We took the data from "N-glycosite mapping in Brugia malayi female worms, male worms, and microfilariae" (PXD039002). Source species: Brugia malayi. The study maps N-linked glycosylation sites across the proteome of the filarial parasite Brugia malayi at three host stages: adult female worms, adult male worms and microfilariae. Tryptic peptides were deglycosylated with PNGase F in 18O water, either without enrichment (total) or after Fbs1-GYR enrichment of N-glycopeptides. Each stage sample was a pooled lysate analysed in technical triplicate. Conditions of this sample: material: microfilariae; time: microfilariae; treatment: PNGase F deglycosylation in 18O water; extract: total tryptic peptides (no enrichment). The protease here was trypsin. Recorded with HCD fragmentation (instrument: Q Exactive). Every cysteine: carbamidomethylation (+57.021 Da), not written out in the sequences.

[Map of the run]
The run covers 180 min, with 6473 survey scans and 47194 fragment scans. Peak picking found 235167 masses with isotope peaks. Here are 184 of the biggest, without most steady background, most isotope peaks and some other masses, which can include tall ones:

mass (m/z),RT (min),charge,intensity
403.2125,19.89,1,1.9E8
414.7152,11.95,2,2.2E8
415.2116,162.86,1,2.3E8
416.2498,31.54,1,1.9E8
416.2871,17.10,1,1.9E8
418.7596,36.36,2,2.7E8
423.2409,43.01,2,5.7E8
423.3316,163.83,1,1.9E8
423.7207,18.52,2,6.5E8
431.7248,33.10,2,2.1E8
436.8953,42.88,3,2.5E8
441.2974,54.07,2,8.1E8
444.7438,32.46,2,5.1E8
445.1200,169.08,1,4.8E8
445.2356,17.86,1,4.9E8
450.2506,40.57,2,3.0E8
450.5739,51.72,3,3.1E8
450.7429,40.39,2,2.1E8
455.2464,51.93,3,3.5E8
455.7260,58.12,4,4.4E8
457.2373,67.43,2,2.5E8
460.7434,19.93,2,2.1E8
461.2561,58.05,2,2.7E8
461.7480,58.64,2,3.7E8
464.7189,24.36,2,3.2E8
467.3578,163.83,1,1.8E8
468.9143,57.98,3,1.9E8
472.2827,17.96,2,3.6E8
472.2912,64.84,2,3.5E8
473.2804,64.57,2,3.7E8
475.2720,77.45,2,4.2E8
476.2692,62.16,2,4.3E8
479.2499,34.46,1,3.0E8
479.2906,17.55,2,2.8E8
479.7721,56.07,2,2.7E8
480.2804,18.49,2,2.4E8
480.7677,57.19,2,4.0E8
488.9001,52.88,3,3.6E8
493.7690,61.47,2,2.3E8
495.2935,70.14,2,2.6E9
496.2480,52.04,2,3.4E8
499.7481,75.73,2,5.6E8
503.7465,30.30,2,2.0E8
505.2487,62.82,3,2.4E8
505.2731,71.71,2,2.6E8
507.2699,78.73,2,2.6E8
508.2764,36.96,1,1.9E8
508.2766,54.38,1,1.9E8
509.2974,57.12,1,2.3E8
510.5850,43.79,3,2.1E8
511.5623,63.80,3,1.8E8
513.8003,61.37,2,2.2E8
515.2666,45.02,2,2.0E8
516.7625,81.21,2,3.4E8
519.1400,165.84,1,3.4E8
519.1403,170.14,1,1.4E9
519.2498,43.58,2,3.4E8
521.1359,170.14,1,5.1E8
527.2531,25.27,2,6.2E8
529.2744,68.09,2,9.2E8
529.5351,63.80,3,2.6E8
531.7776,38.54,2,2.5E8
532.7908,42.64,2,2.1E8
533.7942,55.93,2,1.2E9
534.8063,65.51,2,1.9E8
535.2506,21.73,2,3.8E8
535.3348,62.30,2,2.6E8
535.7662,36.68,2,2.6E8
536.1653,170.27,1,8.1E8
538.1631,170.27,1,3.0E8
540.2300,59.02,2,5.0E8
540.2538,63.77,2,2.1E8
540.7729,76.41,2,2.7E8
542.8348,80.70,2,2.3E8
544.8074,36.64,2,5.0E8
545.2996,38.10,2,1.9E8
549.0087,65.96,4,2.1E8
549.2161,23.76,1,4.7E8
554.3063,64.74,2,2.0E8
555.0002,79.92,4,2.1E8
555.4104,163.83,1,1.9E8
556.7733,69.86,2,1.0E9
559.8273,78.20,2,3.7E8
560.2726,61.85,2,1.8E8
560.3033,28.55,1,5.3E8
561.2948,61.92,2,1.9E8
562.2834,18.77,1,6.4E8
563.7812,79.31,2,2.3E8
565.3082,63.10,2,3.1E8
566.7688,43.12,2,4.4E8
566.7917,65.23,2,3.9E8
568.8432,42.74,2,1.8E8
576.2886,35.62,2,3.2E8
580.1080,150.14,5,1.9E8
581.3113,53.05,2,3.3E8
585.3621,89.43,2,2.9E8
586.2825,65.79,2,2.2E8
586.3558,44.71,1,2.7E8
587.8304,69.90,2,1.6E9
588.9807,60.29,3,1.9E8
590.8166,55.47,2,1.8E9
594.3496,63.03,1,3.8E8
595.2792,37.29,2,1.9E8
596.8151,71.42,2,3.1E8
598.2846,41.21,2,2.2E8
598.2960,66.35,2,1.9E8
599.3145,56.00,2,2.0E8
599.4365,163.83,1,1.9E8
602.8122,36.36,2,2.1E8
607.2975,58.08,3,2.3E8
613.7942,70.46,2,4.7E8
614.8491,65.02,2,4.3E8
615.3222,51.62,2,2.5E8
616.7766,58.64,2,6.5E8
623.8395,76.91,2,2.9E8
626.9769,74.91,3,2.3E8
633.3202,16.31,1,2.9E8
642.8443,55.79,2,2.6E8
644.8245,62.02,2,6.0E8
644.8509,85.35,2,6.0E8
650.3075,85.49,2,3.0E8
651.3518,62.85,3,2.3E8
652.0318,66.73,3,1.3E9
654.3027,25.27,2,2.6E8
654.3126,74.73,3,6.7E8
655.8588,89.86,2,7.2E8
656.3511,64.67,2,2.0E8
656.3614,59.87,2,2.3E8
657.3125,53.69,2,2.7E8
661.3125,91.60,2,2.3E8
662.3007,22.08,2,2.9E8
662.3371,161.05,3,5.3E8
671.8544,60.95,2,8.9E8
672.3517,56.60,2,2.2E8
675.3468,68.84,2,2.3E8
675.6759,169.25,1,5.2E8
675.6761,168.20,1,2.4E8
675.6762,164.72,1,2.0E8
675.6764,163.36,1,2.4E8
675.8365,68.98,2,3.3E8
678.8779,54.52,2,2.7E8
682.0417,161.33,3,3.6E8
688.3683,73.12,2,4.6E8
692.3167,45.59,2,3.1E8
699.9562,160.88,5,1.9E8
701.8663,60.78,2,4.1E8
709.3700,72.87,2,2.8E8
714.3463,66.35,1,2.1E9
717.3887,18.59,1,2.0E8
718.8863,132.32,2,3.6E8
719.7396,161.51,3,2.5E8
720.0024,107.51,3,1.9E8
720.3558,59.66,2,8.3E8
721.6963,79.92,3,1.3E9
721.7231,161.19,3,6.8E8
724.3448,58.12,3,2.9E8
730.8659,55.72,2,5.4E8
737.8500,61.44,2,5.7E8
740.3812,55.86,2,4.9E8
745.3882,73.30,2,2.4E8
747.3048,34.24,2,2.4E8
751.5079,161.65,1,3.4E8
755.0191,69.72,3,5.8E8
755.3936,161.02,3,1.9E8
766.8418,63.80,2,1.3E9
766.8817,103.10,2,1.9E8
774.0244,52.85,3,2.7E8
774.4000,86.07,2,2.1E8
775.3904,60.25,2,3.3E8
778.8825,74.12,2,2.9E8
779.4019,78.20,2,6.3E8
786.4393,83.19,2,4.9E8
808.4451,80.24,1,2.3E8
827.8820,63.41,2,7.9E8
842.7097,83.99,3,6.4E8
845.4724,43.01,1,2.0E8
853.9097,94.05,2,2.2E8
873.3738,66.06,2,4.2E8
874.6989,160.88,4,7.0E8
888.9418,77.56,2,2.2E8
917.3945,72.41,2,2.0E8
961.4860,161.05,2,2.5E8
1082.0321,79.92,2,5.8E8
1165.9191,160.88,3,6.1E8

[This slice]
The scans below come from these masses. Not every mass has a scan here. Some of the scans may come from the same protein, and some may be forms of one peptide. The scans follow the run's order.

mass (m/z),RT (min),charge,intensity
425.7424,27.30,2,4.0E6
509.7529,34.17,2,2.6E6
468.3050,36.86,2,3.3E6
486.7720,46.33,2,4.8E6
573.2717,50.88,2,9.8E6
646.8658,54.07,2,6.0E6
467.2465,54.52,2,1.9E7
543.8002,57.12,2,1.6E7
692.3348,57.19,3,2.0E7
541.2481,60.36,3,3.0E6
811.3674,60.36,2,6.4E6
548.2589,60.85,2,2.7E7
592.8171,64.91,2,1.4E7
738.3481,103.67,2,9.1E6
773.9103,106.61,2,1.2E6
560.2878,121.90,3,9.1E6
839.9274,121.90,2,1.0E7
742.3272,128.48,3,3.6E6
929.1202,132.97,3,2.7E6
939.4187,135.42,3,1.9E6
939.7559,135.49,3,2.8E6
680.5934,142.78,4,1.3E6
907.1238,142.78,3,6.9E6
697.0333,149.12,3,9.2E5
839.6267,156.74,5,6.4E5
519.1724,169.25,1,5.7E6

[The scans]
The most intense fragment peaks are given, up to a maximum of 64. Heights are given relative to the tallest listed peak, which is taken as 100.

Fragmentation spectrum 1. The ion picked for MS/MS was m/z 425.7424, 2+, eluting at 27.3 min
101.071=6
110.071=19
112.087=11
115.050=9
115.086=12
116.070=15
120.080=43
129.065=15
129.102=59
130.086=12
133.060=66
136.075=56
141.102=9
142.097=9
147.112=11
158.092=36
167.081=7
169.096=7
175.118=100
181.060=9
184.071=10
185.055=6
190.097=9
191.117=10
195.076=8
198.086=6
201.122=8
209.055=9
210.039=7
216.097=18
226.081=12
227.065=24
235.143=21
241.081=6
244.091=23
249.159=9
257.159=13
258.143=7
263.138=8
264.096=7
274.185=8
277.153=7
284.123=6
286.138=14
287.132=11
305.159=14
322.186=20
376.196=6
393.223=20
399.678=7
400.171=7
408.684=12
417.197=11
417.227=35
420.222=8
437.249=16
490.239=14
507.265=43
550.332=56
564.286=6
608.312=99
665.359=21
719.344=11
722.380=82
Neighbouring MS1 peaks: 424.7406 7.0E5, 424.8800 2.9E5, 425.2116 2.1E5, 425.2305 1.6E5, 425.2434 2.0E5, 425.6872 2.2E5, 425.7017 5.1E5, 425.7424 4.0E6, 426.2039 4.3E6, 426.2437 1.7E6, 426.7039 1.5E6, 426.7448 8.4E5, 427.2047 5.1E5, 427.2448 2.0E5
Leading candidate: KGDIYVR (firm)
Source protein: Acetyl-coenzyme A synthetase (Bma-acs-19, A0A1P6BVP6)
Fragment ions: 112.09 (Imm-R-NH3), 136.08 (Imm-Y), 158.09 (y_1-NH3), 169.10 (b_2-NH3), 175.12 (y_1), 257.16 (y_2-NH3), 274.19 (y_2), 284.12 (b_3-NH3), 286.14 (internal GDI), 417.23 (precursor-NH3(2+)), 420.22 (y_3-NH3), 437.25 (y_3), 550.33 (y_4), 665.36 (y_5), 722.38 (y_6)

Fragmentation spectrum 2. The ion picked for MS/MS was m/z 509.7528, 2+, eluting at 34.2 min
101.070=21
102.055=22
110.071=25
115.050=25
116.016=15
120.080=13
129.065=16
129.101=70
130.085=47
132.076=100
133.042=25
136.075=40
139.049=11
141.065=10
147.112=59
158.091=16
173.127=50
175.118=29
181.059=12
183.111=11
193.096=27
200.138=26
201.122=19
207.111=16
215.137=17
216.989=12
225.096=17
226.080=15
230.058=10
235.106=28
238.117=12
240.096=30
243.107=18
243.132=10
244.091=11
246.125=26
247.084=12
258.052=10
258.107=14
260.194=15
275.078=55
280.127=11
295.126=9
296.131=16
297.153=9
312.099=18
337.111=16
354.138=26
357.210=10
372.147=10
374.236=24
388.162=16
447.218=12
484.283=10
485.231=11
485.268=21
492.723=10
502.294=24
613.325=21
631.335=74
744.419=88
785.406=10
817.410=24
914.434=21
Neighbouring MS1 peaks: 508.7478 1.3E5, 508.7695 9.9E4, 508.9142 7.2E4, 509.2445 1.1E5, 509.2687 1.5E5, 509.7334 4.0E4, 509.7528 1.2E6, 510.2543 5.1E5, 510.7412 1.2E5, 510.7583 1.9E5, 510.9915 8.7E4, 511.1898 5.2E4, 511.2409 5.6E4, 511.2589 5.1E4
Leading candidate: NCLEQNIK (firm)
Source protein: Acetyl-coenzyme A synthetase (Bma-acs-19, A0A1P6BVP6)
Fragment ions: 101.07 (Imm-Q), 102.06 (Imm-E), 129.10 (y_1-H2O), 130.09 (y_1-NH3), 133.04 (Imm-C(cam)), 147.11 (y_1), 247.08 (a_2), 258.05 (b_2-NH3), 260.19 (y_2), 275.08 (b_2), 354.14 (internal EQN-H2O), 357.21 (y_3-NH3), 372.15 (internal EQN), 374.24 (y_3), 388.16 (b_3), 484.28 (y_4-H2O), 485.23 (internal LEQN), 485.27 (y_4-NH3), 502.29 (y_4), 613.33 (y_5-H2O), 631.34 (y_5), 744.42 (y_6)

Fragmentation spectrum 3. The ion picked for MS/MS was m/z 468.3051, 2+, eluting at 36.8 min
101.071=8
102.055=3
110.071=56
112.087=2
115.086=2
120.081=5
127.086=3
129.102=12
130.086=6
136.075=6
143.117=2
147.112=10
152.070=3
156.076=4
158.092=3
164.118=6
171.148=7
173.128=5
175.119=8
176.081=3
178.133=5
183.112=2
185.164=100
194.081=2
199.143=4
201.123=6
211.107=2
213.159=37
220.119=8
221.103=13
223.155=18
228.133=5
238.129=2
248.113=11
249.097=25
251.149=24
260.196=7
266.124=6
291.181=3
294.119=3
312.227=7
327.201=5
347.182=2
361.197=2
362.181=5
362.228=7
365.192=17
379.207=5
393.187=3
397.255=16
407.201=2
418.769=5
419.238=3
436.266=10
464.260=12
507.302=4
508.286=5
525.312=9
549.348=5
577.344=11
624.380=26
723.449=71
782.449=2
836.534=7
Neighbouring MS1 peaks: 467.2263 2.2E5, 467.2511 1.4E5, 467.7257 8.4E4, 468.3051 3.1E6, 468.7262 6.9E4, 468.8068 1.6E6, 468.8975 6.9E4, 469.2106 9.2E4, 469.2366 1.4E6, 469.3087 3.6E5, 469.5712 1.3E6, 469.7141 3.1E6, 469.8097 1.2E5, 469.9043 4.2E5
Leading candidate: VIVVQHLK (firm)
Source protein: Acetyl-coenzyme A synthetase (Bma-acs-19, A0A1P6BVP6)
Fragment ions: 101.07 (Imm-Q), 110.07 (Imm-H), 129.10 (y_1-H2O), 130.09 (y_1-NH3), 147.11 (y_1), 171.15 (internal VV-CO), 185.16 (a_2), 199.14 (internal VV), 213.16 (b_2), 223.16 (internal HL-CO), 228.13 (internal VQ), 238.13 (internal QH-CO), 251.15 (internal HL), 260.20 (y_2), 266.12 (internal QH), 312.23 (b_3), 327.20 (internal VVQ), 362.23 (y_6(2+)), 365.19 (internal VQH), 379.21 (internal QHL), 397.26 (y_3), 418.77 (y_7(2+)), 464.26 (internal VVQH), 507.30 (y_4-H2O), 508.29 (y_4-NH3), 525.31 (y_4), 624.38 (y_5), 723.45 (y_6), 836.53 (y_7)

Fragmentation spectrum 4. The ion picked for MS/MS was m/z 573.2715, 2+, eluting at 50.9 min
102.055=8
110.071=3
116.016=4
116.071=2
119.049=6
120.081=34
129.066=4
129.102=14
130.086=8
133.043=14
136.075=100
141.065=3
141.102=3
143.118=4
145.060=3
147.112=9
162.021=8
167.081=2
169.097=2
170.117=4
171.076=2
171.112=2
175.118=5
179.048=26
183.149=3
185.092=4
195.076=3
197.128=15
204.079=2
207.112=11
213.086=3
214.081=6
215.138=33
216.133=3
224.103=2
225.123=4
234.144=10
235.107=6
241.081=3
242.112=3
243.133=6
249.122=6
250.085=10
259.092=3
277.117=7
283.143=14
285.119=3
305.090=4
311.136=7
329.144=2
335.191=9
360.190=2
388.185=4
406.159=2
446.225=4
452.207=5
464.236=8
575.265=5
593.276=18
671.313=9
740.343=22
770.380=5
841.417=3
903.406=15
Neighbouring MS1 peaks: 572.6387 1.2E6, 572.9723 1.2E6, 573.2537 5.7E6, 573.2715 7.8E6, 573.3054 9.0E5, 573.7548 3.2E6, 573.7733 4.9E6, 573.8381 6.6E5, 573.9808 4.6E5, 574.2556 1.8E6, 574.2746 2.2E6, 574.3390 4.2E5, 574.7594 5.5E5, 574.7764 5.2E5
Leading candidate: ELYFEETSK (firm)
Source protein: Acetyl-coenzyme A synthetase (Bma-acs-19, A0A1P6BVP6)
Fragment ions: 102.06 (a_1), 120.08 (Imm-F), 129.10 (y_1-H2O), 130.09 (y_1-NH3), 136.08 (Imm-Y), 147.11 (y_1), 215.14 (a_2), 216.13 (y_2-H2O), 225.12 (b_2-H2O), 234.14 (y_2), 241.08 (internal EE-H2O), 243.13 (b_2), 249.12 (internal FE-CO), 259.09 (internal EE), 277.12 (internal FE), 283.14 (internal YF-CO), 311.14 (internal YF), 335.19 (y_3), 388.19 (b_3-H2O), 406.16 (internal FEE), 446.23 (y_4-H2O), 452.21 (y_7(2+)), 464.24 (y_4), 575.27 (y_5-H2O), 593.28 (y_5), 740.34 (y_6), 903.41 (y_7)

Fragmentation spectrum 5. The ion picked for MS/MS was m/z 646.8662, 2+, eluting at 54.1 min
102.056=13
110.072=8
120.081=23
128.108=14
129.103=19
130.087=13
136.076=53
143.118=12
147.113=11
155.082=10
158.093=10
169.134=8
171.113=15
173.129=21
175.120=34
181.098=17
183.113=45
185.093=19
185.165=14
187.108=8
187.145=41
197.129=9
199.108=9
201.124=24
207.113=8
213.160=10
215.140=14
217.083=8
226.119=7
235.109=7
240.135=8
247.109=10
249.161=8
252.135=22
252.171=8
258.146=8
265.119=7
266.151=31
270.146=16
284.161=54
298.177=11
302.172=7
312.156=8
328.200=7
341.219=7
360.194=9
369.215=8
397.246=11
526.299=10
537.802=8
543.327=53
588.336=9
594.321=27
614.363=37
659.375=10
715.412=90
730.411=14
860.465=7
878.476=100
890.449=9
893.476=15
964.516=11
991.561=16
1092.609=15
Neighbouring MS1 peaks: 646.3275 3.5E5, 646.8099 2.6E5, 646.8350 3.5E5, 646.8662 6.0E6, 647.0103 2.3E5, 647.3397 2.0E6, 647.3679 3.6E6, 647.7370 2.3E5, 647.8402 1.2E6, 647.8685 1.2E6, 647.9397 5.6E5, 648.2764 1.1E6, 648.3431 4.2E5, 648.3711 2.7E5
Leading candidate: VTTLYTAPTAVR (firm)
Source protein: Acetyl-coenzyme A synthetase (Bma-acs-19, A0A1P6BVP6)
Fragment ions: 136.08 (Imm-Y), 143.12 (internal AV-CO), 158.09 (y_1-NH3), 171.11 (internal AV), 173.13 (a_2), 175.12 (y_1), 181.10 (internal PT-H2O), 183.11 (b_2-H2O), 187.15 (internal TL-CO), 197.13 (internal TL-H2O), 199.11 (internal PT), 201.12 (b_2), 215.14 (internal TL), 247.11 (internal YT-H2O), 252.14 (internal TAP-H2O), 265.12 (internal YT), 270.15 (internal TAP), 284.16 (b_3-H2O), 302.17 (b_3), 328.20 (y_3-NH3), 369.22 (internal PTAV), 397.25 (b_4-H2O), 526.30 (y_5-NH3), 537.80 (y_10-H2O(2+)), 543.33 (y_5), 614.36 (y_6), 715.41 (y_7), 860.47 (y_8-H2O), 878.48 (y_8), 991.56 (y_9), 1092.61 (y_10)

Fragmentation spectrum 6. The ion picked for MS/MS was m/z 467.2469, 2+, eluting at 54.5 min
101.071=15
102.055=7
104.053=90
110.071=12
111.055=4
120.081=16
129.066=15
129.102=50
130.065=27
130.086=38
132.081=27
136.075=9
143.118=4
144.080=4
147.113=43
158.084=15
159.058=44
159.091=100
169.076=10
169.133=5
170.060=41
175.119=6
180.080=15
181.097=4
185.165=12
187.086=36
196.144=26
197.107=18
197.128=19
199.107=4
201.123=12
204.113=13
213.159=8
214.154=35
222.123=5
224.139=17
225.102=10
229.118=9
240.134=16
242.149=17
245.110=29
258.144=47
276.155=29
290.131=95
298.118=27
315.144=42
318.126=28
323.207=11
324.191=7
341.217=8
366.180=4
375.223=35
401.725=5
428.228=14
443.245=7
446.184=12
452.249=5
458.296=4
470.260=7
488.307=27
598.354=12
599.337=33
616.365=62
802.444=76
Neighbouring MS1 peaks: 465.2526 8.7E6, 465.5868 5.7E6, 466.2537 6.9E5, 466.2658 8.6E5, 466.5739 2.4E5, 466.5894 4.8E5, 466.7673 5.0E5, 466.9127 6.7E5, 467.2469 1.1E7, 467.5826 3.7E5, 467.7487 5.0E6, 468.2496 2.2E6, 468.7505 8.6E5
Leading candidate: MWQIVEK (firm)
Source protein: Acetyl-coenzyme A synthetase (Bma-acs-19, A0A1P6BVP6)
Fragment ions: 101.07 (Imm-Q), 102.06 (Imm-E), 104.05 (Imm-M), 129.10 (y_1-H2O), 130.09 (y_1-NH3), 147.11 (y_1), 159.09 (Imm-W), 185.17 (internal IV-CO), 201.12 (internal VE-CO), 213.16 (internal IV), 214.15 (internal QI-CO), 229.12 (internal VE), 242.15 (internal QI), 258.14 (y_2-H2O), 276.16 (y_2), 290.13 (a_2), 315.14 (internal WQ), 318.13 (b_2), 341.22 (internal QIV), 375.22 (y_3), 401.73 (y_6(2+)), 428.23 (internal WQI), 446.18 (b_3), 470.26 (internal QIVE), 488.31 (y_4), 598.35 (y_5-H2O), 599.34 (y_5-NH3), 616.37 (y_5), 802.44 (y_6)

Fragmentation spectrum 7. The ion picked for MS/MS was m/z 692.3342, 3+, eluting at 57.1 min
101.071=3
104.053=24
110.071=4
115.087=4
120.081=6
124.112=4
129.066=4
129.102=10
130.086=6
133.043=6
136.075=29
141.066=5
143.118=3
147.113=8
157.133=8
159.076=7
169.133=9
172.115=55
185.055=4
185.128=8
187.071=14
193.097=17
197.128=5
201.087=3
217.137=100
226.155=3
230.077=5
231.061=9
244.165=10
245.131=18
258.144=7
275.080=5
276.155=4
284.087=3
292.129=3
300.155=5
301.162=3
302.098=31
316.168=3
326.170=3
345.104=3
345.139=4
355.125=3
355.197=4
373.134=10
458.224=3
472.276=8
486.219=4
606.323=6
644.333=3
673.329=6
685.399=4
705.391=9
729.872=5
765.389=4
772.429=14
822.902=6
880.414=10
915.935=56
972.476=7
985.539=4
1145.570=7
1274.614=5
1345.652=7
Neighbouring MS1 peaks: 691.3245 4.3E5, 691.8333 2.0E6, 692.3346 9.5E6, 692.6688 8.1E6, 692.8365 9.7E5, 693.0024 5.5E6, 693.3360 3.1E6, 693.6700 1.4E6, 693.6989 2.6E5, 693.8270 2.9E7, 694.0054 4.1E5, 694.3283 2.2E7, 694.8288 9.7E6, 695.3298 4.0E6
Leading candidate: MIADDALAECNVSGRPVEK (firm)
Source protein: Acetyl-coenzyme A synthetase (Bma-acs-19, A0A1P6BVP6)
Fragment ions: 104.05 (Imm-M), 129.10 (y_1-H2O), 130.09 (y_1-NH3), 133.04 (Imm-C(cam)), 147.11 (y_1), 157.13 (internal IA-CO), 159.08 (internal AD-CO), 169.13 (internal PV-CO), 185.13 (internal IA), 187.07 (internal AD), 197.13 (internal PV), 201.09 (internal AE), 217.14 (a_2), 231.06 (internal DD), 245.13 (b_2), 258.14 (y_2-H2O), 275.08 (internal CN), 276.16 (y_2), 300.16 (internal IAD), 301.16 (internal SGR), 302.10 (internal ADD), 316.17 (b_3), 326.17 (internal PVE), 373.13 (internal ADDA), 472.28 (y_4), 673.33 (y_12(2+)), 685.40 (y_6), 729.87 (y_13(2+)), 765.39 (y_14(2+)), 772.43 (y_7), 822.90 (y_15(2+)), 880.41 (y_16(2+)), 915.94 (y_17(2+)), 972.48 (y_18(2+)), 985.54 (y_9), 1145.57 (y_10), 1274.61 (y_11), 1345.65 (y_12)

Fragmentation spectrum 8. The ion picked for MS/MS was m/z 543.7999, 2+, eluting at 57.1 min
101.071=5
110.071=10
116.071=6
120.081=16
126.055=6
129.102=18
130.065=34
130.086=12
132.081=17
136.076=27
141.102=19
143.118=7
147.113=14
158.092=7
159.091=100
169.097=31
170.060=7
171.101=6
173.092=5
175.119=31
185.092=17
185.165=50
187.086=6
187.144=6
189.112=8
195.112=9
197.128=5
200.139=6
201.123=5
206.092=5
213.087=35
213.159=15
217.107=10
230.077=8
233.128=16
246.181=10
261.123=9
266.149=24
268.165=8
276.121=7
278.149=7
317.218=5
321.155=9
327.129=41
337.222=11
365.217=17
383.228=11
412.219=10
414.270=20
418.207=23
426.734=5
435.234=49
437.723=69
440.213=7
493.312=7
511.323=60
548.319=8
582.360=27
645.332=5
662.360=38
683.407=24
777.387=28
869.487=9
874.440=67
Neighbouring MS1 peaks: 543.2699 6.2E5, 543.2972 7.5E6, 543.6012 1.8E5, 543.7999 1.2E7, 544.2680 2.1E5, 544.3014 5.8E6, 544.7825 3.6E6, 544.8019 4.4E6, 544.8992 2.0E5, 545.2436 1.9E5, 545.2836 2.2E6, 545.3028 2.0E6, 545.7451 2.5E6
Leading candidate: VLPDNIPYR (firm)
Source protein: Bm4020 (Bm4020, A0A0J9XNN4)
Fragment ions: 136.08 (Imm-Y), 158.09 (y_1-NH3), 175.12 (y_1), 185.17 (a_2), 213.16 (b_2), 266.15 (y_4-NH3(2+)), 321.16 (y_2-NH3), 327.13 (internal PDN), 418.21 (y_3-NH3), 435.23 (y_3), 437.72 (y_7(2+)), 440.21 (internal LPDN), 548.32 (y_4), 645.33 (y_5-NH3), 662.36 (y_5), 777.39 (y_6), 874.44 (y_7)

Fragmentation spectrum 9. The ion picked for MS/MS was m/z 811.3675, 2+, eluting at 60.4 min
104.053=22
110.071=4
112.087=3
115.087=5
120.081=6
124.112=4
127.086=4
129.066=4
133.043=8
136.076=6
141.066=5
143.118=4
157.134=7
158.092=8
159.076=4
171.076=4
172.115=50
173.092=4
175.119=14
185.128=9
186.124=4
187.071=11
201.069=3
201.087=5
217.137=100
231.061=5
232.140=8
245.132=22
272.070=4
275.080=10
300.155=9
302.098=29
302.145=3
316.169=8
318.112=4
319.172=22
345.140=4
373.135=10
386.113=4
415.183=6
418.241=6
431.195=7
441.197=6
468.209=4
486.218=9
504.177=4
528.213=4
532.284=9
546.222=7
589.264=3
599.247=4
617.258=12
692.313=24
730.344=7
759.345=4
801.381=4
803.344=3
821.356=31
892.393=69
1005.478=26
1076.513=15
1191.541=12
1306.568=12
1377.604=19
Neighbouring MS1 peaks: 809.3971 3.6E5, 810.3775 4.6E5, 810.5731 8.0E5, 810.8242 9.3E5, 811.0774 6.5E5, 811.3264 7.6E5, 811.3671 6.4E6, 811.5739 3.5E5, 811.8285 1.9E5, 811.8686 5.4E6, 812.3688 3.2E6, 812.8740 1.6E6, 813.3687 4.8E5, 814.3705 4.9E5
Relative to scan 7, the neutral mass is about 453.26 Da lighter. The peaks in common include scan 7's b_2 and b_3. Shifted by that mass: that scan's y_6 to 232.14 (y_2 here), y_7 to 319.17 (y_3 here), y_9 to 532.28 (y_5 here), y_10 to 692.31 (y_6 here), y_11 to 821.36 (y_7 here).
Leading candidate: MIADDALAECNVSGR (firm)
Source protein: Acetyl-coenzyme A synthetase (Bma-acs-19, A0A1P6BVP6)
Fragment ions: 104.05 (Imm-M), 112.09 (Imm-R-NH3), 133.04 (Imm-C(cam)), 157.13 (internal IA-CO), 158.09 (y_1-NH3), 159.08 (internal AD-CO), 173.09 (internal AE-CO), 175.12 (y_1), 185.13 (internal IA), 187.07 (internal AD), 201.09 (internal AE), 217.14 (a_2), 231.06 (internal DD), 232.14 (y_2), 245.13 (b_2), 275.08 (internal CN), 300.16 (internal IAD), 302.10 (internal ADD), 302.15 (y_3-NH3), 316.17 (b_3), 319.17 (y_3), 373.14 (internal ADDA), 415.18 (internal IADD), 418.24 (y_4), 431.20 (b_4), 528.21 (b_5-H2O), 532.28 (y_5), 546.22 (b_5), 589.26 (a_6), 599.25 (b_6-H2O), 617.26 (b_6), 692.31 (y_6), 730.34 (b_7), 801.38 (b_8), 803.34 (y_7-H2O), 821.36 (y_7), 892.39 (y_8), 1005.48 (y_9), 1076.51 (y_10), 1191.54 (y_11), 1306.57 (y_12), 1377.60 (y_13)

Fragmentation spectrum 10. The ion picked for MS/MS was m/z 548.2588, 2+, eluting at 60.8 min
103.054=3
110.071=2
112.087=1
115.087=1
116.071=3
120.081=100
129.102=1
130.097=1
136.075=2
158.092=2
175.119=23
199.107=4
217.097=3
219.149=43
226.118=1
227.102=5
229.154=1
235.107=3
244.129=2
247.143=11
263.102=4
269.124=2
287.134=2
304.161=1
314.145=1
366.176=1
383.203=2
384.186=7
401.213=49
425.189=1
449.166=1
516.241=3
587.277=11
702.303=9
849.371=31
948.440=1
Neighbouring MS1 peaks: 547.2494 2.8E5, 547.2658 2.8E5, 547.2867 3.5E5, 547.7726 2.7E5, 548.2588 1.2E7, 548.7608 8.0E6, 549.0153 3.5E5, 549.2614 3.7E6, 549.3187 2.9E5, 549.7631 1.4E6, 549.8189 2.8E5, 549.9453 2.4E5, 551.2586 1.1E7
Leading candidate: FVFDADPER (firm)
Source protein: Acetyl-coenzyme A synthetase (Bma-acs-19, A0A1P6BVP6)
Fragment ions: 112.09 (Imm-R-NH3), 120.08 (Imm-F), 158.09 (y_1-NH3), 175.12 (y_1), 199.11 (internal PE-CO), 219.15 (a_2), 227.10 (internal PE), 235.11 (internal FD-CO), 247.14 (b_2), 263.10 (internal FD), 287.13 (y_2-NH3), 304.16 (y_2), 383.20 (y_3-H2O), 384.19 (y_3-NH3), 401.21 (y_3), 425.19 (y_7(2+)), 449.17 (internal FDAD), 516.24 (y_4), 587.28 (y_5), 702.30 (y_6), 849.37 (y_7), 948.44 (y_8)

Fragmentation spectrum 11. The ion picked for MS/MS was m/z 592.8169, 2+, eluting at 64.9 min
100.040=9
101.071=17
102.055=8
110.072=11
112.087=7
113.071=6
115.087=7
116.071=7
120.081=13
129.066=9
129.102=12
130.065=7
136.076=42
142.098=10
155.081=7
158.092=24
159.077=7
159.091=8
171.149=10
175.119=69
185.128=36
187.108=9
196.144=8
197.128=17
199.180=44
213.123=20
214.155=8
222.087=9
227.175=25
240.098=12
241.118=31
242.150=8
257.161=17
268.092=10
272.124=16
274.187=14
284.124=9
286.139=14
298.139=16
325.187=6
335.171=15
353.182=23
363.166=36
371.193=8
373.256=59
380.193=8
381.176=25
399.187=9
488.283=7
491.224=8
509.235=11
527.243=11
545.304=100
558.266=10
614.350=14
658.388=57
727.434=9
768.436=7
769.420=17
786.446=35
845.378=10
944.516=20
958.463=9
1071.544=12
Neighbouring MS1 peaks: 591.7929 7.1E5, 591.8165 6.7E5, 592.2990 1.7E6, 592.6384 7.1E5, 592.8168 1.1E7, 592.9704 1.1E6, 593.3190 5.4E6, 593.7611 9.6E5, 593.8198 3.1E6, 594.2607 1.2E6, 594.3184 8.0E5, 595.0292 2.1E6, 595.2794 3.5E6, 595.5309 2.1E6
Leading candidate: ILITADGYYR (firm)
Source protein: Acetyl-coenzyme A synthetase (Bma-acs-19, A0A1P6BVP6)
Fragment ions: 112.09 (Imm-R-NH3), 136.08 (Imm-Y), 158.09 (y_1-NH3), 175.12 (y_1), 199.18 (a_2), 227.18 (b_2), 558.27 (y_4), 845.38 (y_7), 958.46 (y_8), 1071.54 (y_9)

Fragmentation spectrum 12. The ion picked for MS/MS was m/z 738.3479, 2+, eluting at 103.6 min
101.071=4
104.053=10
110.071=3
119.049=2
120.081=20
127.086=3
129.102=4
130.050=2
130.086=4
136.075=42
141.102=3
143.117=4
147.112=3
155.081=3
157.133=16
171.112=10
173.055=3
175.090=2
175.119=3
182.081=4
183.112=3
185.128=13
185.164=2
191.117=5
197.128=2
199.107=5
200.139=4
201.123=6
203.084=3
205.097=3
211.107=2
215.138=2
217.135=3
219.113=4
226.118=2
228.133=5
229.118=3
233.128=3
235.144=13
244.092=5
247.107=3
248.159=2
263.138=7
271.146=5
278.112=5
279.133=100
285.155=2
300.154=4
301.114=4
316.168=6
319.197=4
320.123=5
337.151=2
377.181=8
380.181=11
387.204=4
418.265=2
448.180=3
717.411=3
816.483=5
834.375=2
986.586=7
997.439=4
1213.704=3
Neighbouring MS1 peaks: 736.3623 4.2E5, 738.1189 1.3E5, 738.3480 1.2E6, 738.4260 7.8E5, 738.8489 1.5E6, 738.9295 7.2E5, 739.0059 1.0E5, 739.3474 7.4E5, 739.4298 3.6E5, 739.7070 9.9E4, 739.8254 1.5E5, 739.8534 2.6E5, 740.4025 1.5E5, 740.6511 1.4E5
Leading candidate: ALMAFGDQYVTPY (firm)
Source protein: Acetyl-coenzyme A synthetase (Bma-acs-19, A0A1P6BVP6)
Fragment ions: 101.07 (Imm-Q), 104.05 (Imm-M), 120.08 (Imm-F), 136.08 (Imm-Y), 157.13 (a_2), 171.11 (internal TP-CO), 173.06 (internal GD), 175.09 (internal MA-CO), 182.08 (y_1), 183.11 (internal VT-H2O), 185.13 (b_2), 191.12 (internal AF-CO), 199.11 (internal TP), 201.12 (internal VT), 203.08 (internal MA), 205.10 (internal FG), 219.11 (internal AF), 235.14 (internal YV-CO), 244.09 (internal DQ), 263.14 (internal YV), 279.13 (y_2), 301.11 (internal GDQ), 316.17 (b_3), 320.12 (internal FGD), 380.18 (y_3), 387.20 (b_4), 448.18 (internal FGDQ), 834.38 (b_8), 997.44 (b_9)

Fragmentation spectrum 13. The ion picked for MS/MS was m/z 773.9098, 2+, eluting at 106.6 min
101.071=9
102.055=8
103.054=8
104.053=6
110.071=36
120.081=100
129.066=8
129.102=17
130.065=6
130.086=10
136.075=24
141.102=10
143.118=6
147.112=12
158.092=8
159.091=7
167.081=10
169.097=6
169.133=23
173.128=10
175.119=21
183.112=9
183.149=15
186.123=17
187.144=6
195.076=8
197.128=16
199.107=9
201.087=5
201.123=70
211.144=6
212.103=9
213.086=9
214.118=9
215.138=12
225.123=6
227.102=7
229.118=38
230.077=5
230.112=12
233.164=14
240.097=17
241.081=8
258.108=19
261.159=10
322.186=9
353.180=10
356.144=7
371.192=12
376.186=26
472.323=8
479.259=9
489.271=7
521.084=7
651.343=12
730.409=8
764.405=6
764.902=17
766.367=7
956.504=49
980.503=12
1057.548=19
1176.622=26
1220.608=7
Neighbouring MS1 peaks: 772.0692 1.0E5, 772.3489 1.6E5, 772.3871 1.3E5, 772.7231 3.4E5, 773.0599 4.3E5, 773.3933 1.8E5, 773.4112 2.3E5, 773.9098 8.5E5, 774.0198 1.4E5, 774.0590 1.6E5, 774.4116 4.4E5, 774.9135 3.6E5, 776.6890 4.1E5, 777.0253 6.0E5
Leading candidate: QELPVTLDLSEFR (firm)
Source protein: Bm4020 (Bm4020, A0A0J9XNN4)
Fragment ions: 101.07 (a_1), 102.06 (Imm-E), 120.08 (Imm-F), 158.09 (y_1-NH3), 175.12 (y_1), 230.11 (a_2), 240.10 (b_2-H2O), 241.08 (b_2-NH3), 258.11 (b_2), 322.19 (y_2), 353.18 (b_3-H2O), 371.19 (b_3), 651.34 (y_5), 764.90 (precursor-H2O(2+)), 766.37 (y_6), 980.50 (y_8), 1176.62 (y_10)

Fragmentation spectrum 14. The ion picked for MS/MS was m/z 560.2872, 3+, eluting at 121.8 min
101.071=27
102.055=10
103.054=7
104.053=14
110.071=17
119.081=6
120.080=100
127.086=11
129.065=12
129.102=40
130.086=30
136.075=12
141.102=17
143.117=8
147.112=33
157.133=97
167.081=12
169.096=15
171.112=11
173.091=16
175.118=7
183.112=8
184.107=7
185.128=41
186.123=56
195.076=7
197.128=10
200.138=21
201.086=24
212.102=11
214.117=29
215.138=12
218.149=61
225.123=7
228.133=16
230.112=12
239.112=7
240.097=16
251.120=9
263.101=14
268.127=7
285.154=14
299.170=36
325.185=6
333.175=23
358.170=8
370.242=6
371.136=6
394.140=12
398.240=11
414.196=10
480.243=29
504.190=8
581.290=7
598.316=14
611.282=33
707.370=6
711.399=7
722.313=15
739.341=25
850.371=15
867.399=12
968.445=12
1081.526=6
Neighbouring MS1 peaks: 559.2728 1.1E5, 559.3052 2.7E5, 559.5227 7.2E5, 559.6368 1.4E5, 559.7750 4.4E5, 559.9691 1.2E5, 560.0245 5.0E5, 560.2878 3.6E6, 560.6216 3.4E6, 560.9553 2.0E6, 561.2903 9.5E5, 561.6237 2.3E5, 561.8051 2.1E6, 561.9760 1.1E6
Leading candidate: ALNVAELTQQMFDAK (firm)
Source protein: Tubulin beta chain (bma-ben-1, A0A1U7F2B2)
Fragment ions: 101.07 (Imm-Q), 102.06 (Imm-E), 104.05 (Imm-M), 120.08 (Imm-F), 129.10 (y_1-H2O), 130.09 (y_1-NH3), 143.12 (internal VA-CO), 147.11 (y_1), 157.13 (a_2), 171.11 (internal VA), 173.09 (internal AE-CO), 185.13 (b_2), 186.12 (internal NV-CO), 197.13 (internal LT-H2O), 200.14 (y_2-H2O), 201.09 (internal AE), 212.10 (internal TQ-H2O), 214.12 (internal NV), 215.14 (internal LT), 218.15 (y_2), 228.13 (internal LN), 230.11 (internal TQ), 263.10 (internal FD), 285.15 (internal NVA), 299.17 (b_3), 333.18 (y_3), 358.17 (internal TQQ), 370.24 (a_4), 394.14 (internal MFD), 398.24 (b_4), 414.20 (internal NVAE), 480.24 (y_4), 581.29 (b_6-NH3), 598.32 (b_6), 611.28 (y_5), 711.40 (b_7), 722.31 (y_6-NH3), 739.34 (y_6), 850.37 (y_7-NH3), 867.40 (y_7), 968.45 (y_8), 1081.53 (y_9)

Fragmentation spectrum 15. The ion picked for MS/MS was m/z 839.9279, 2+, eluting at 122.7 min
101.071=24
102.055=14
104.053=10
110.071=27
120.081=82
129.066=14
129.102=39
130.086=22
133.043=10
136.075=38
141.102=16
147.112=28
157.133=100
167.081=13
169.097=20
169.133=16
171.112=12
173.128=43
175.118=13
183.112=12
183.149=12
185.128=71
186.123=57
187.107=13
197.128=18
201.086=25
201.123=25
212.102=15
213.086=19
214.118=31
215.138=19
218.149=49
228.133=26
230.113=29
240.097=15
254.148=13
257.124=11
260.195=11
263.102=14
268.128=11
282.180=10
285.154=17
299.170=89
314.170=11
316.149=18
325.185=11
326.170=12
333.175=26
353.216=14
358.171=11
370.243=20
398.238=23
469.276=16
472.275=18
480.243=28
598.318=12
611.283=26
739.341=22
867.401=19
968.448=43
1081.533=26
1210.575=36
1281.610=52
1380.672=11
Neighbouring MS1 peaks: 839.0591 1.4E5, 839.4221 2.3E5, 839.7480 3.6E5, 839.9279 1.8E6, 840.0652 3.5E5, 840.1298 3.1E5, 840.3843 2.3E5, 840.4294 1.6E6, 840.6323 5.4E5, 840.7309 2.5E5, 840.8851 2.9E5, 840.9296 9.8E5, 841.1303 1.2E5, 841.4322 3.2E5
Same neutral mass as scan 14, at another charge. Recurring here: scan 14's y_2, y_3, y_4, y_5, y_6, y_7, y_8 and y_9.
Leading candidate: ALNVAELTQQMFDAK (firm)
Source protein: Tubulin beta chain (bma-ben-1, A0A1U7F2B2)
Fragment ions: 101.07 (Imm-Q), 102.06 (Imm-E), 104.05 (Imm-M), 120.08 (Imm-F), 129.10 (y_1-H2O), 130.09 (y_1-NH3), 147.11 (y_1), 157.13 (a_2), 171.11 (internal VA), 185.13 (b_2), 186.12 (internal NV-CO), 197.13 (internal LT-H2O), 201.09 (internal AE), 201.12 (y_2-NH3), 212.10 (internal TQ-H2O), 214.12 (internal NV), 215.14 (internal LT), 218.15 (y_2), 228.13 (internal LN), 230.11 (internal TQ), 257.12 (internal QQ), 263.10 (internal FD), 285.15 (internal NVA), 299.17 (b_3), 314.17 (internal AEL), 316.15 (y_3-NH3), 333.18 (y_3), 358.17 (internal TQQ), 370.24 (a_4), 398.24 (b_4), 469.28 (b_5), 480.24 (y_4), 598.32 (b_6), 611.28 (y_5), 739.34 (y_6), 867.40 (y_7), 968.45 (y_8), 1081.53 (y_9), 1210.58 (y_10), 1281.61 (y_11), 1380.67 (y_12)

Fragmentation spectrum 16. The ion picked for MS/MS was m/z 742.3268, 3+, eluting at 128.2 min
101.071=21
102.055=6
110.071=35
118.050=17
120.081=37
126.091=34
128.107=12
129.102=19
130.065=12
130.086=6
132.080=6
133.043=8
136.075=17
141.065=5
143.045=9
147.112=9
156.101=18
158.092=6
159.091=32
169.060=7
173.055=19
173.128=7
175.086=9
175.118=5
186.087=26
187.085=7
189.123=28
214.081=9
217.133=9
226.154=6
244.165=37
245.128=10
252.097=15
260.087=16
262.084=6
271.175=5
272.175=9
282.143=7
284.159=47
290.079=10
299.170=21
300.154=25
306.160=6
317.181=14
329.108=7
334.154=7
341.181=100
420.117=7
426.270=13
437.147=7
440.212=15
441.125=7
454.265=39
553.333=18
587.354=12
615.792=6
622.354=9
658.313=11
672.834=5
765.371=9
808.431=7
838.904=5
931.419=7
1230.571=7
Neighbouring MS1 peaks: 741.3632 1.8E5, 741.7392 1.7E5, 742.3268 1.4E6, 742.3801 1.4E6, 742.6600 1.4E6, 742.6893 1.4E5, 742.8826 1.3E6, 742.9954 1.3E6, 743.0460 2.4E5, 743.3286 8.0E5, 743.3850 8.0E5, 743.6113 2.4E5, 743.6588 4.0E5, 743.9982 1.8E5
Leading candidate: none found

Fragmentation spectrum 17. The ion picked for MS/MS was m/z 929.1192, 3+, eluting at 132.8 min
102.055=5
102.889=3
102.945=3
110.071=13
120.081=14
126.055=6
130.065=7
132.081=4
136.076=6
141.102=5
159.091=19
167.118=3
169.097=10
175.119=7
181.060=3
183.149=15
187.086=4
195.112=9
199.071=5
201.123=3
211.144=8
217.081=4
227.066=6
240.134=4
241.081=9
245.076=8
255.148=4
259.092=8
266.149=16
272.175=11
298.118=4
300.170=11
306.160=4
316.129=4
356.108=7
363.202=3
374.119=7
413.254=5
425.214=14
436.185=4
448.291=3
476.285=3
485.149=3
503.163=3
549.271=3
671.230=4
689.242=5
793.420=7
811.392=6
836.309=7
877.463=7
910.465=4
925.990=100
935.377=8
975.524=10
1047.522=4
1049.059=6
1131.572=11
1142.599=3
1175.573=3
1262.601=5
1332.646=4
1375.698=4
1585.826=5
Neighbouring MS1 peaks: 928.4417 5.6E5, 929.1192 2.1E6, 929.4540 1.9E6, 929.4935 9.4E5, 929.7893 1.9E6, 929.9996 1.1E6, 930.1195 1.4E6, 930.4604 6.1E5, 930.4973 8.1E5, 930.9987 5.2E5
Leading candidate: EDEEWFVPPAPILSGAHVTGIDSYR (firm)
Source protein: Acetyl-coenzyme A synthetase (Bma-acs-19, A0A1P6BVP6)
Fragment ions: 102.06 (a_1), 110.07 (Imm-H), 120.08 (Imm-F), 136.08 (Imm-Y), 141.10 (internal PA-CO), 159.09 (Imm-W), 167.12 (internal PP-CO), 169.10 (internal PA), 175.12 (y_1), 183.15 (internal PI-CO), 195.11 (internal PP), 201.12 (internal LS), 211.14 (internal PI), 217.08 (a_2), 227.07 (b_2-H2O), 241.08 (internal EE-H2O), 245.08 (b_2), 259.09 (internal EE), 266.15 (internal PPA), 298.12 (internal EW-H2O), 316.13 (internal EW), 356.11 (b_3-H2O), 363.20 (internal PPAP), 374.12 (b_3), 425.21 (y_3), 476.29 (internal PPAPI), 485.15 (b_4-H2O), 503.16 (b_4), 671.23 (b_5-H2O), 689.24 (b_5), 793.42 (y_15(2+)), 811.39 (y_7), 836.31 (b_6), 877.46 (y_17(2+)), 910.47 (y_8), 925.99 (y_18(2+)), 935.38 (b_7), 975.52 (y_19(2+)), 1047.52 (y_9), 1049.06 (y_20(2+)), 1175.57 (y_11), 1262.60 (y_12), 1375.70 (y_13), 1585.83 (y_15)
Further peaks fit a co-eluting peptide: WLLLSNPSLADVICEK/2 at m/z 929.49, with 300.17 (b_2), 413.25 (b_3), 436.19 (y_3), 549.27 (y_4), 1131.57 (y_10), 1332.65 (y_12)

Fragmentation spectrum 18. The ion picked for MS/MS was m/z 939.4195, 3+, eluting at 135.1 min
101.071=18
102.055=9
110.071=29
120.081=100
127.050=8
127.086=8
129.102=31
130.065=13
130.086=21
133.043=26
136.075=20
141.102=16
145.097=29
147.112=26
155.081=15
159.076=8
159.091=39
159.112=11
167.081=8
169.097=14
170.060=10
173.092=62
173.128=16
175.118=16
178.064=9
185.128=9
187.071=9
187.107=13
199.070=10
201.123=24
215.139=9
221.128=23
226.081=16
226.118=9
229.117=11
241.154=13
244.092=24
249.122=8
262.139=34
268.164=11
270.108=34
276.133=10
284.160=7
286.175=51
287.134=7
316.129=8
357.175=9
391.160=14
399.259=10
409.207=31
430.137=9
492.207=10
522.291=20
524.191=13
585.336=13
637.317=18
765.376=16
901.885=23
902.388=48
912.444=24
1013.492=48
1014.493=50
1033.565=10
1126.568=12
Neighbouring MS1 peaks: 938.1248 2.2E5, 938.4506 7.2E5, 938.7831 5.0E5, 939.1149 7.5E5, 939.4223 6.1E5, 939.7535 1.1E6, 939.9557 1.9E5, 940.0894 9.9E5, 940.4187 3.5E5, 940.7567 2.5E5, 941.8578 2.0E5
Leading candidate: TALLWEGNEPGDCCSITFQDLFDK (firm)
Source protein: Acetyl-coenzyme A synthetase (Bma-acs-19, A0A1P6BVP6)
Fragment ions: 101.07 (Imm-Q), 102.06 (Imm-E), 120.08 (Imm-F), 129.10 (y_1-H2O), 130.09 (y_1-NH3), 133.04 (Imm-C(cam)), 145.10 (a_2), 147.11 (y_1), 155.08 (b_2-H2O), 159.08 (internal EG-CO), 159.09 (Imm-W), 173.09 (b_2), 173.13 (internal SI-CO), 185.13 (internal AL), 187.07 (internal EG), 201.12 (internal SI), 215.14 (internal IT), 221.13 (internal TF-CO), 226.08 (internal NE-H2O), 229.12 (internal DL), 244.09 (internal NE), 249.12 (internal TF), 262.14 (y_2), 268.16 (b_3-H2O), 270.11 (internal PGD), 276.13 (internal FQ), 286.18 (b_3), 316.13 (internal WE), 357.18 (internal QDL), 391.16 (internal FQD), 399.26 (b_4), 409.21 (y_3), 430.14 (internal PGDC), 492.21 (internal TFQD), 522.29 (y_4), 585.34 (b_5), 637.32 (y_5), 765.38 (y_6), 901.89 (y_15(2+)), 902.39 (y_15(2+) 13C), 912.44 (y_7), 1013.49 (y_8), 1014.49 (b_9), 1126.57 (y_9)

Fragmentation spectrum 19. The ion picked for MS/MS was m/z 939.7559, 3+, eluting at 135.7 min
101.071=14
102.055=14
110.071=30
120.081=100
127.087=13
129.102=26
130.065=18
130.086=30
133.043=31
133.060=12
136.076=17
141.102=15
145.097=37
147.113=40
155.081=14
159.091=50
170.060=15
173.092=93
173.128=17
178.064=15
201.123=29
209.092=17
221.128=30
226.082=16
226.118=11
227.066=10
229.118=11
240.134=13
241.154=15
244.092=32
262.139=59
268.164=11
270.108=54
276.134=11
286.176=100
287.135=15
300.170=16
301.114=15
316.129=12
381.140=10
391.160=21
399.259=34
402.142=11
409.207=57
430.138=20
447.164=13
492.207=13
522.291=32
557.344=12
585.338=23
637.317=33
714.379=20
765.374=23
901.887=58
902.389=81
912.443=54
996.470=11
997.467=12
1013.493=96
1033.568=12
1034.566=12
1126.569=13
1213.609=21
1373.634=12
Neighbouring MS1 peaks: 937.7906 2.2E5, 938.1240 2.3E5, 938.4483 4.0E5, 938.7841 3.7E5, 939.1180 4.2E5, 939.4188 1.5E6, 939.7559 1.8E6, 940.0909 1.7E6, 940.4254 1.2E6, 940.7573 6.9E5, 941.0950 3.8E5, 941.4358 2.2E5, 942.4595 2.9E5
Leading candidate: TALLWEGNEPGDCCSITFQDLFDK isolated at M+1 (firm)
Source protein: Acetyl-coenzyme A synthetase (Bma-acs-19, A0A1P6BVP6)
Fragment ions: 101.07 (Imm-Q), 102.06 (Imm-E), 120.08 (Imm-F), 129.10 (y_1-H2O), 130.09 (y_1-NH3), 133.04 (Imm-C(cam)), 145.10 (a_2), 147.11 (y_1), 155.08 (b_2-H2O), 159.09 (Imm-W), 173.09 (b_2), 173.13 (internal SI-CO), 201.12 (internal SI), 226.08 (internal NE-H2O), 229.12 (internal DL), 244.09 (internal NE), 262.14 (y_2), 268.16 (b_3-H2O), 270.11 (internal PGD), 276.13 (internal FQ), 286.18 (b_3), 300.17 (internal LW), 301.11 (internal EGN), 316.13 (internal WE), 391.16 (internal FQD), 399.26 (b_4), 409.21 (y_3), 430.14 (internal PGDC), 492.21 (internal TFQD), 522.29 (y_4), 557.34 (a_5), 585.34 (b_5), 637.32 (y_5), 714.38 (b_6), 765.37 (y_6), 901.89 (y_15(2+)), 902.39 (y_15(2+) 13C), 912.44 (y_7), 996.47 (b_9-H2O), 997.47 (b_9-NH3), 1013.49 (y_8), 1126.57 (y_9), 1213.61 (y_10), 1373.63 (y_11)

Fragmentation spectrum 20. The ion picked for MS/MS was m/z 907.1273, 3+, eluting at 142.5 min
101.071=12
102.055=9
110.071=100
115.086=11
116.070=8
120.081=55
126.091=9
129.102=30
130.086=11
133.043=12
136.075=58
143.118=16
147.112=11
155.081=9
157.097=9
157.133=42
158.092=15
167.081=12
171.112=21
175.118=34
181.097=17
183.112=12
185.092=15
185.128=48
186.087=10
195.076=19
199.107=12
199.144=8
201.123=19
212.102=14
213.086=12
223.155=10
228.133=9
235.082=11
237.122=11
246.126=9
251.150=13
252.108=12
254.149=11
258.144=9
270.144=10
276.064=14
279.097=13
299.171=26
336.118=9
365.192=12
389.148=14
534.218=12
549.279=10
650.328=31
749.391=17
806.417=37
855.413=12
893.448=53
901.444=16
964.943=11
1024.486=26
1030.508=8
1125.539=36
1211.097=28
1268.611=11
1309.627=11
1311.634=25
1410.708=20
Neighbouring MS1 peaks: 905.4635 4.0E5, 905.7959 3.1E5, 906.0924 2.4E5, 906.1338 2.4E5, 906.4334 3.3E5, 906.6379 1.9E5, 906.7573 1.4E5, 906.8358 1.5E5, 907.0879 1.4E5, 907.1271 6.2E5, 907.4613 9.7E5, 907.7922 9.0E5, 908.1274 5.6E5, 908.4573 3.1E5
Leading candidate: LANPTYGDLNHLVSVTMSGVTTCLR (firm)
Source protein: Tubulin beta chain (bma-ben-1, A0A1U7F2B2)
Fragment ions: 110.07 (Imm-H), 129.10 (internal GV-CO), 133.04 (Imm-C(cam)), 136.08 (Imm-Y), 157.10 (internal GV), 157.13 (a_2), 158.09 (y_1-NH3), 171.11 (internal PT-CO), 175.12 (y_1), 181.10 (internal PT-H2O), 183.11 (internal VT-H2O), 185.13 (b_2), 186.09 (internal AN), 199.11 (internal PT), 201.12 (internal VT), 212.10 (internal NP), 223.16 (internal HL-CO), 228.13 (internal LN), 251.15 (internal HL), 252.11 (internal NH), 258.14 (internal GVT), 299.17 (b_3), 336.12 (internal YGD), 365.19 (internal LNH), 534.22 (internal PTYGD), 549.28 (y_4), 650.33 (y_5), 749.39 (y_6), 806.42 (y_7), 893.45 (y_8), 901.44 (precursor-NH3(3+)), 1024.49 (y_9), 1030.51 (y_19(2+)), 1125.54 (y_10), 1211.10 (y_22(2+)), 1311.63 (y_12), 1410.71 (y_13)

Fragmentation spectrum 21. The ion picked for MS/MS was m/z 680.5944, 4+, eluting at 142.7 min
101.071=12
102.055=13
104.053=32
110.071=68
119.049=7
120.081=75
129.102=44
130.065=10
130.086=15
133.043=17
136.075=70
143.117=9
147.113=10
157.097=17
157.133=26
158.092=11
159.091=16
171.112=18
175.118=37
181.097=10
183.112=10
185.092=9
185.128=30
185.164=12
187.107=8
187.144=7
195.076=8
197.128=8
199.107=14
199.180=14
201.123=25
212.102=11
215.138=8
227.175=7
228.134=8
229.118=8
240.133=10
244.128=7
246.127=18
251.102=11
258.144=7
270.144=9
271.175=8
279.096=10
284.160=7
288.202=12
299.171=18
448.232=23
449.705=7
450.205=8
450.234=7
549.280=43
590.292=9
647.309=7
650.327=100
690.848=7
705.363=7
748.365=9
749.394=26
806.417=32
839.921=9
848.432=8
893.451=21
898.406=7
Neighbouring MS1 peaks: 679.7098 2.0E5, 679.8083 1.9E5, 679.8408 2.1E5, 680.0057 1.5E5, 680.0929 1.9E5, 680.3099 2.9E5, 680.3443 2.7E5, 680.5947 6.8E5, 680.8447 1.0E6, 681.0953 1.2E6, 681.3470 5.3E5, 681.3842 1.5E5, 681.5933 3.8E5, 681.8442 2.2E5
The same neutral mass as scan 20, in a different charge state and at about the same time. Recurring here: that scan's b_2, b_3, y_1, y_4, y_5, y_6, y_7 and y_8.
Leading candidate: LANPTYGDLNHLVSVTMSGVTTCLR (good)
Source protein: Tubulin beta chain (bma-ben-1, A0A1U7F2B2)
Fragment ions: 104.05 (Imm-M), 110.07 (Imm-H), 129.10 (internal GV-CO), 133.04 (Imm-C(cam)), 136.08 (Imm-Y), 157.10 (internal GV), 157.13 (a_2), 158.09 (y_1-NH3), 171.11 (internal PT-CO), 175.12 (y_1), 181.10 (internal PT-H2O), 183.11 (internal VT-H2O), 185.13 (b_2), 187.11 (internal VS), 199.11 (internal PT), 201.12 (internal VT), 212.10 (internal NP), 228.13 (internal LN), 229.12 (internal DL), 240.13 (internal GVT-H2O), 244.13 (internal SGV), 258.14 (internal GVT), 271.18 (a_3), 288.20 (y_2), 299.17 (b_3), 448.23 (y_3), 549.28 (y_4), 650.33 (y_5), 749.39 (y_6), 806.42 (y_7), 839.92 (b_16-NH3(2+)), 848.43 (b_16(2+)), 893.45 (y_8)

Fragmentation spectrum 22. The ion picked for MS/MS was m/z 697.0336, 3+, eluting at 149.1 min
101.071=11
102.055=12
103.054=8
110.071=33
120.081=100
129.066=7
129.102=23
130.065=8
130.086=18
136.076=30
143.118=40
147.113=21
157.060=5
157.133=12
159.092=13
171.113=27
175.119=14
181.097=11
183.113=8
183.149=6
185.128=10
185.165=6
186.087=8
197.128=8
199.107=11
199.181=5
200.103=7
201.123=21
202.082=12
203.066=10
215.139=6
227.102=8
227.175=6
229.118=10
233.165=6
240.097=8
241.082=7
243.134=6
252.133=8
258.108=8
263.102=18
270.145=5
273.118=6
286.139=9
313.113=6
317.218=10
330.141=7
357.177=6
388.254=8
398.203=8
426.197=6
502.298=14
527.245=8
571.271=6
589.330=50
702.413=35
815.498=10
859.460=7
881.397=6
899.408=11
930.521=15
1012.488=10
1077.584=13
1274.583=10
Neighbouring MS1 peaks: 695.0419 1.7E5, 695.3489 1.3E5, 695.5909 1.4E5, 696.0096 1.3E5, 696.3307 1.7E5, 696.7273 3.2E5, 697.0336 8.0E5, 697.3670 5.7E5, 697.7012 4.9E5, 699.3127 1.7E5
Leading candidate: AVDSPTAQEIFDILSNAGLK (firm)
Source protein: Bm3901 (Bm3901, A0A0K0JCC0)
Fragment ions: 101.07 (Imm-Q), 102.06 (Imm-E), 120.08 (Imm-F), 129.07 (internal AG), 129.10 (y_1-H2O), 130.09 (y_1-NH3), 143.12 (a_2), 147.11 (y_1), 171.11 (b_2), 181.10 (internal PT-H2O), 183.11 (internal LS-H2O), 186.09 (internal NA), 199.11 (internal PT), 199.18 (internal IL-CO), 200.10 (internal AQ), 201.12 (internal LS), 202.08 (internal SN), 203.07 (internal DS), 215.14 (internal EI-CO), 227.18 (internal IL), 229.12 (internal DI), 240.10 (internal QE-H2O), 243.13 (internal EI), 252.13 (internal PTA-H2O), 258.11 (internal QE), 263.10 (internal FD), 270.15 (internal PTA), 273.12 (internal SNA), 286.14 (b_3), 317.22 (y_3), 330.14 (internal SNAG), 357.18 (internal SPTA), 388.25 (y_4), 398.20 (internal PTAQ), 502.30 (y_5), 527.25 (internal PTAQE), 571.27 (b_6), 589.33 (y_6), 702.41 (y_7), 815.50 (y_8), 881.40 (b_9-H2O), 899.41 (b_9), 930.52 (y_9), 1012.49 (b_10), 1077.58 (y_10), 1274.58 (b_12)

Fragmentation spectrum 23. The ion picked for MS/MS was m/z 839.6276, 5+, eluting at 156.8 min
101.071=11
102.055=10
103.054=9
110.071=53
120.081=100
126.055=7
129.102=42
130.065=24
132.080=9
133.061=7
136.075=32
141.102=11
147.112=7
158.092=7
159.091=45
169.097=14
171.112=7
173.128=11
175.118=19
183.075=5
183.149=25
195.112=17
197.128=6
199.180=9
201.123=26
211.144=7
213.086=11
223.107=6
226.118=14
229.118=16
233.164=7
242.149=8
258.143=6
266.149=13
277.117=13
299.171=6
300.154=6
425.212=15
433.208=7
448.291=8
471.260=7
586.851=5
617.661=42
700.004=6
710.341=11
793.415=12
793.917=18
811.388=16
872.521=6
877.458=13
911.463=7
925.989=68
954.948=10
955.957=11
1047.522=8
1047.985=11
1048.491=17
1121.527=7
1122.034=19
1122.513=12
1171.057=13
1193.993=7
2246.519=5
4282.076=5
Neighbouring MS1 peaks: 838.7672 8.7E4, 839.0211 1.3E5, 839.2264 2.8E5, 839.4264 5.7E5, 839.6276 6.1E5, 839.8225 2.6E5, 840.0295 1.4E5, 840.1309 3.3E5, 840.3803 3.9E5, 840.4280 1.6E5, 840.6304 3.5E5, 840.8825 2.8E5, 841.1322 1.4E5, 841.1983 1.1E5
Leading candidate: IKFEFPQMSAVKEDEEWFVPPAPILSGAHVTGIDSYR isolated at M+3 (good)
Source protein: Acetyl-coenzyme A synthetase (Bma-acs-19, A0A1P6BVP6)
Fragment ions: 101.07 (Imm-Q), 102.06 (Imm-E), 110.07 (Imm-H), 120.08 (Imm-F), 136.08 (Imm-Y), 141.10 (internal PA-CO), 158.09 (y_1-NH3), 159.09 (Imm-W), 169.10 (internal PA), 171.11 (internal AV), 173.13 (internal LS-CO), 175.12 (y_1), 183.15 (internal PI-CO), 195.11 (internal PP), 197.13 (internal VP), 201.12 (internal LS), 211.14 (internal PI), 226.12 (internal PQ), 229.12 (internal ID), 258.14 (internal KE), 266.15 (internal PPA), 277.12 (internal FE), 425.21 (y_3), 617.66 (y_18(3+)), 710.34 (y_6), 793.42 (y_15(2+)), 793.92 (y_15(2+) 13C), 811.39 (y_7), 877.46 (y_17(2+)), 925.99 (y_18(2+)), 954.95 (b_16(2+)), 1047.52 (y_9), 1047.99 (b_17(2+)), 1048.49 (b_17(2+) 13C), 1121.53 (b_18(2+)), 1122.03 (b_18(2+) 13C), 1171.06 (b_19(2+))

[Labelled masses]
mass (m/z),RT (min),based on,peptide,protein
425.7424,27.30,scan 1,KGDIYVR,Bma-acs-19
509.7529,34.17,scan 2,NCLEQNIK,Bma-acs-19
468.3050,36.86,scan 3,VIVVQHLK,Bma-acs-19
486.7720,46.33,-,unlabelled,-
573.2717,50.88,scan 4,ELYFEETSK,Bma-acs-19
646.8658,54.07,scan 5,VTTLYTAPTAVR,Bma-acs-19
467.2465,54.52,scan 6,MWQIVEK,Bma-acs-19
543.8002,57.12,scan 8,VLPDNIPYR,Bm4020 (A0A0J9XNN4)
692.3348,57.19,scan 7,MIADDALAECNVSGRPVEK,Bma-acs-19
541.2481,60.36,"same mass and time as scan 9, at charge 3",MIADDALAECNVSGR,Bma-acs-19
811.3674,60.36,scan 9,MIADDALAECNVSGR,Bma-acs-19
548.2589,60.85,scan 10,FVFDADPER,Bma-acs-19
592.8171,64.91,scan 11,ILITADGYYR,Bma-acs-19
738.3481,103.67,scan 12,ALMAFGDQYVTPY,Bma-acs-19
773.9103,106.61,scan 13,QELPVTLDLSEFR,Bm4020 (A0A0J9XNN4)
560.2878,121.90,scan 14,ALNVAELTQQMFDAK,bma-ben-1
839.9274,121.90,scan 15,ALNVAELTQQMFDAK,bma-ben-1
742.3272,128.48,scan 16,unlabelled,-
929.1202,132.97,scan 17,EDEEWFVPPAPILSGAHVTGIDSYR,Bma-acs-19
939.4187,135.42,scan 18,TALLWEGNEPGDCCSITFQDLFDK,Bma-acs-19
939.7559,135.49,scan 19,TALLWEGNEPGDCCSITFQDLFDK isolated at M+1,Bma-acs-19
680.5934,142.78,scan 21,LANPTYGDLNHLVSVTMSGVTTCLR,bma-ben-1
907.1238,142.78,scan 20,LANPTYGDLNHLVSVTMSGVTTCLR,bma-ben-1
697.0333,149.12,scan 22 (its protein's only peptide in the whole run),AVDSPTAQEIFDILSNAGLK,Bm3901 (A0A0K0JCC0) (rests on one peptide)
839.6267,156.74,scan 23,IKFEFPQMSAVKEDEEWFVPPAPILSGAHVTGIDSYR isolated at M+3,Bma-acs-19
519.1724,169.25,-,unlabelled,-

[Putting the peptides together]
- Scans 1, 2, 3, 4, 5, 6, 7, 9, 10, 11, 12, 17, 18, 19 and 23: 14 peptides of Acetyl-coenzyme A synthetase (Bma-acs-19, A0A1P6BVP6). These scans cover residues 6-42, 62-70, 81-87, 99-106, 113-136, 202-211, 220-246, 324-332, 376-382 and 385-409 of its 686 residues.
- Scans 8 and 13: 2 peptides of Bm4020 (Bm4020, A0A0J9XNN4). These scans cover residues 128-140 and 145-153 of its 182 residues.
- Scans 14, 15, 20 and 21: 2 peptides of Tubulin beta chain (bma-ben-1, A0A1U7F2B2). These scans cover residues 217-241 and 283-297 of its 448 residues.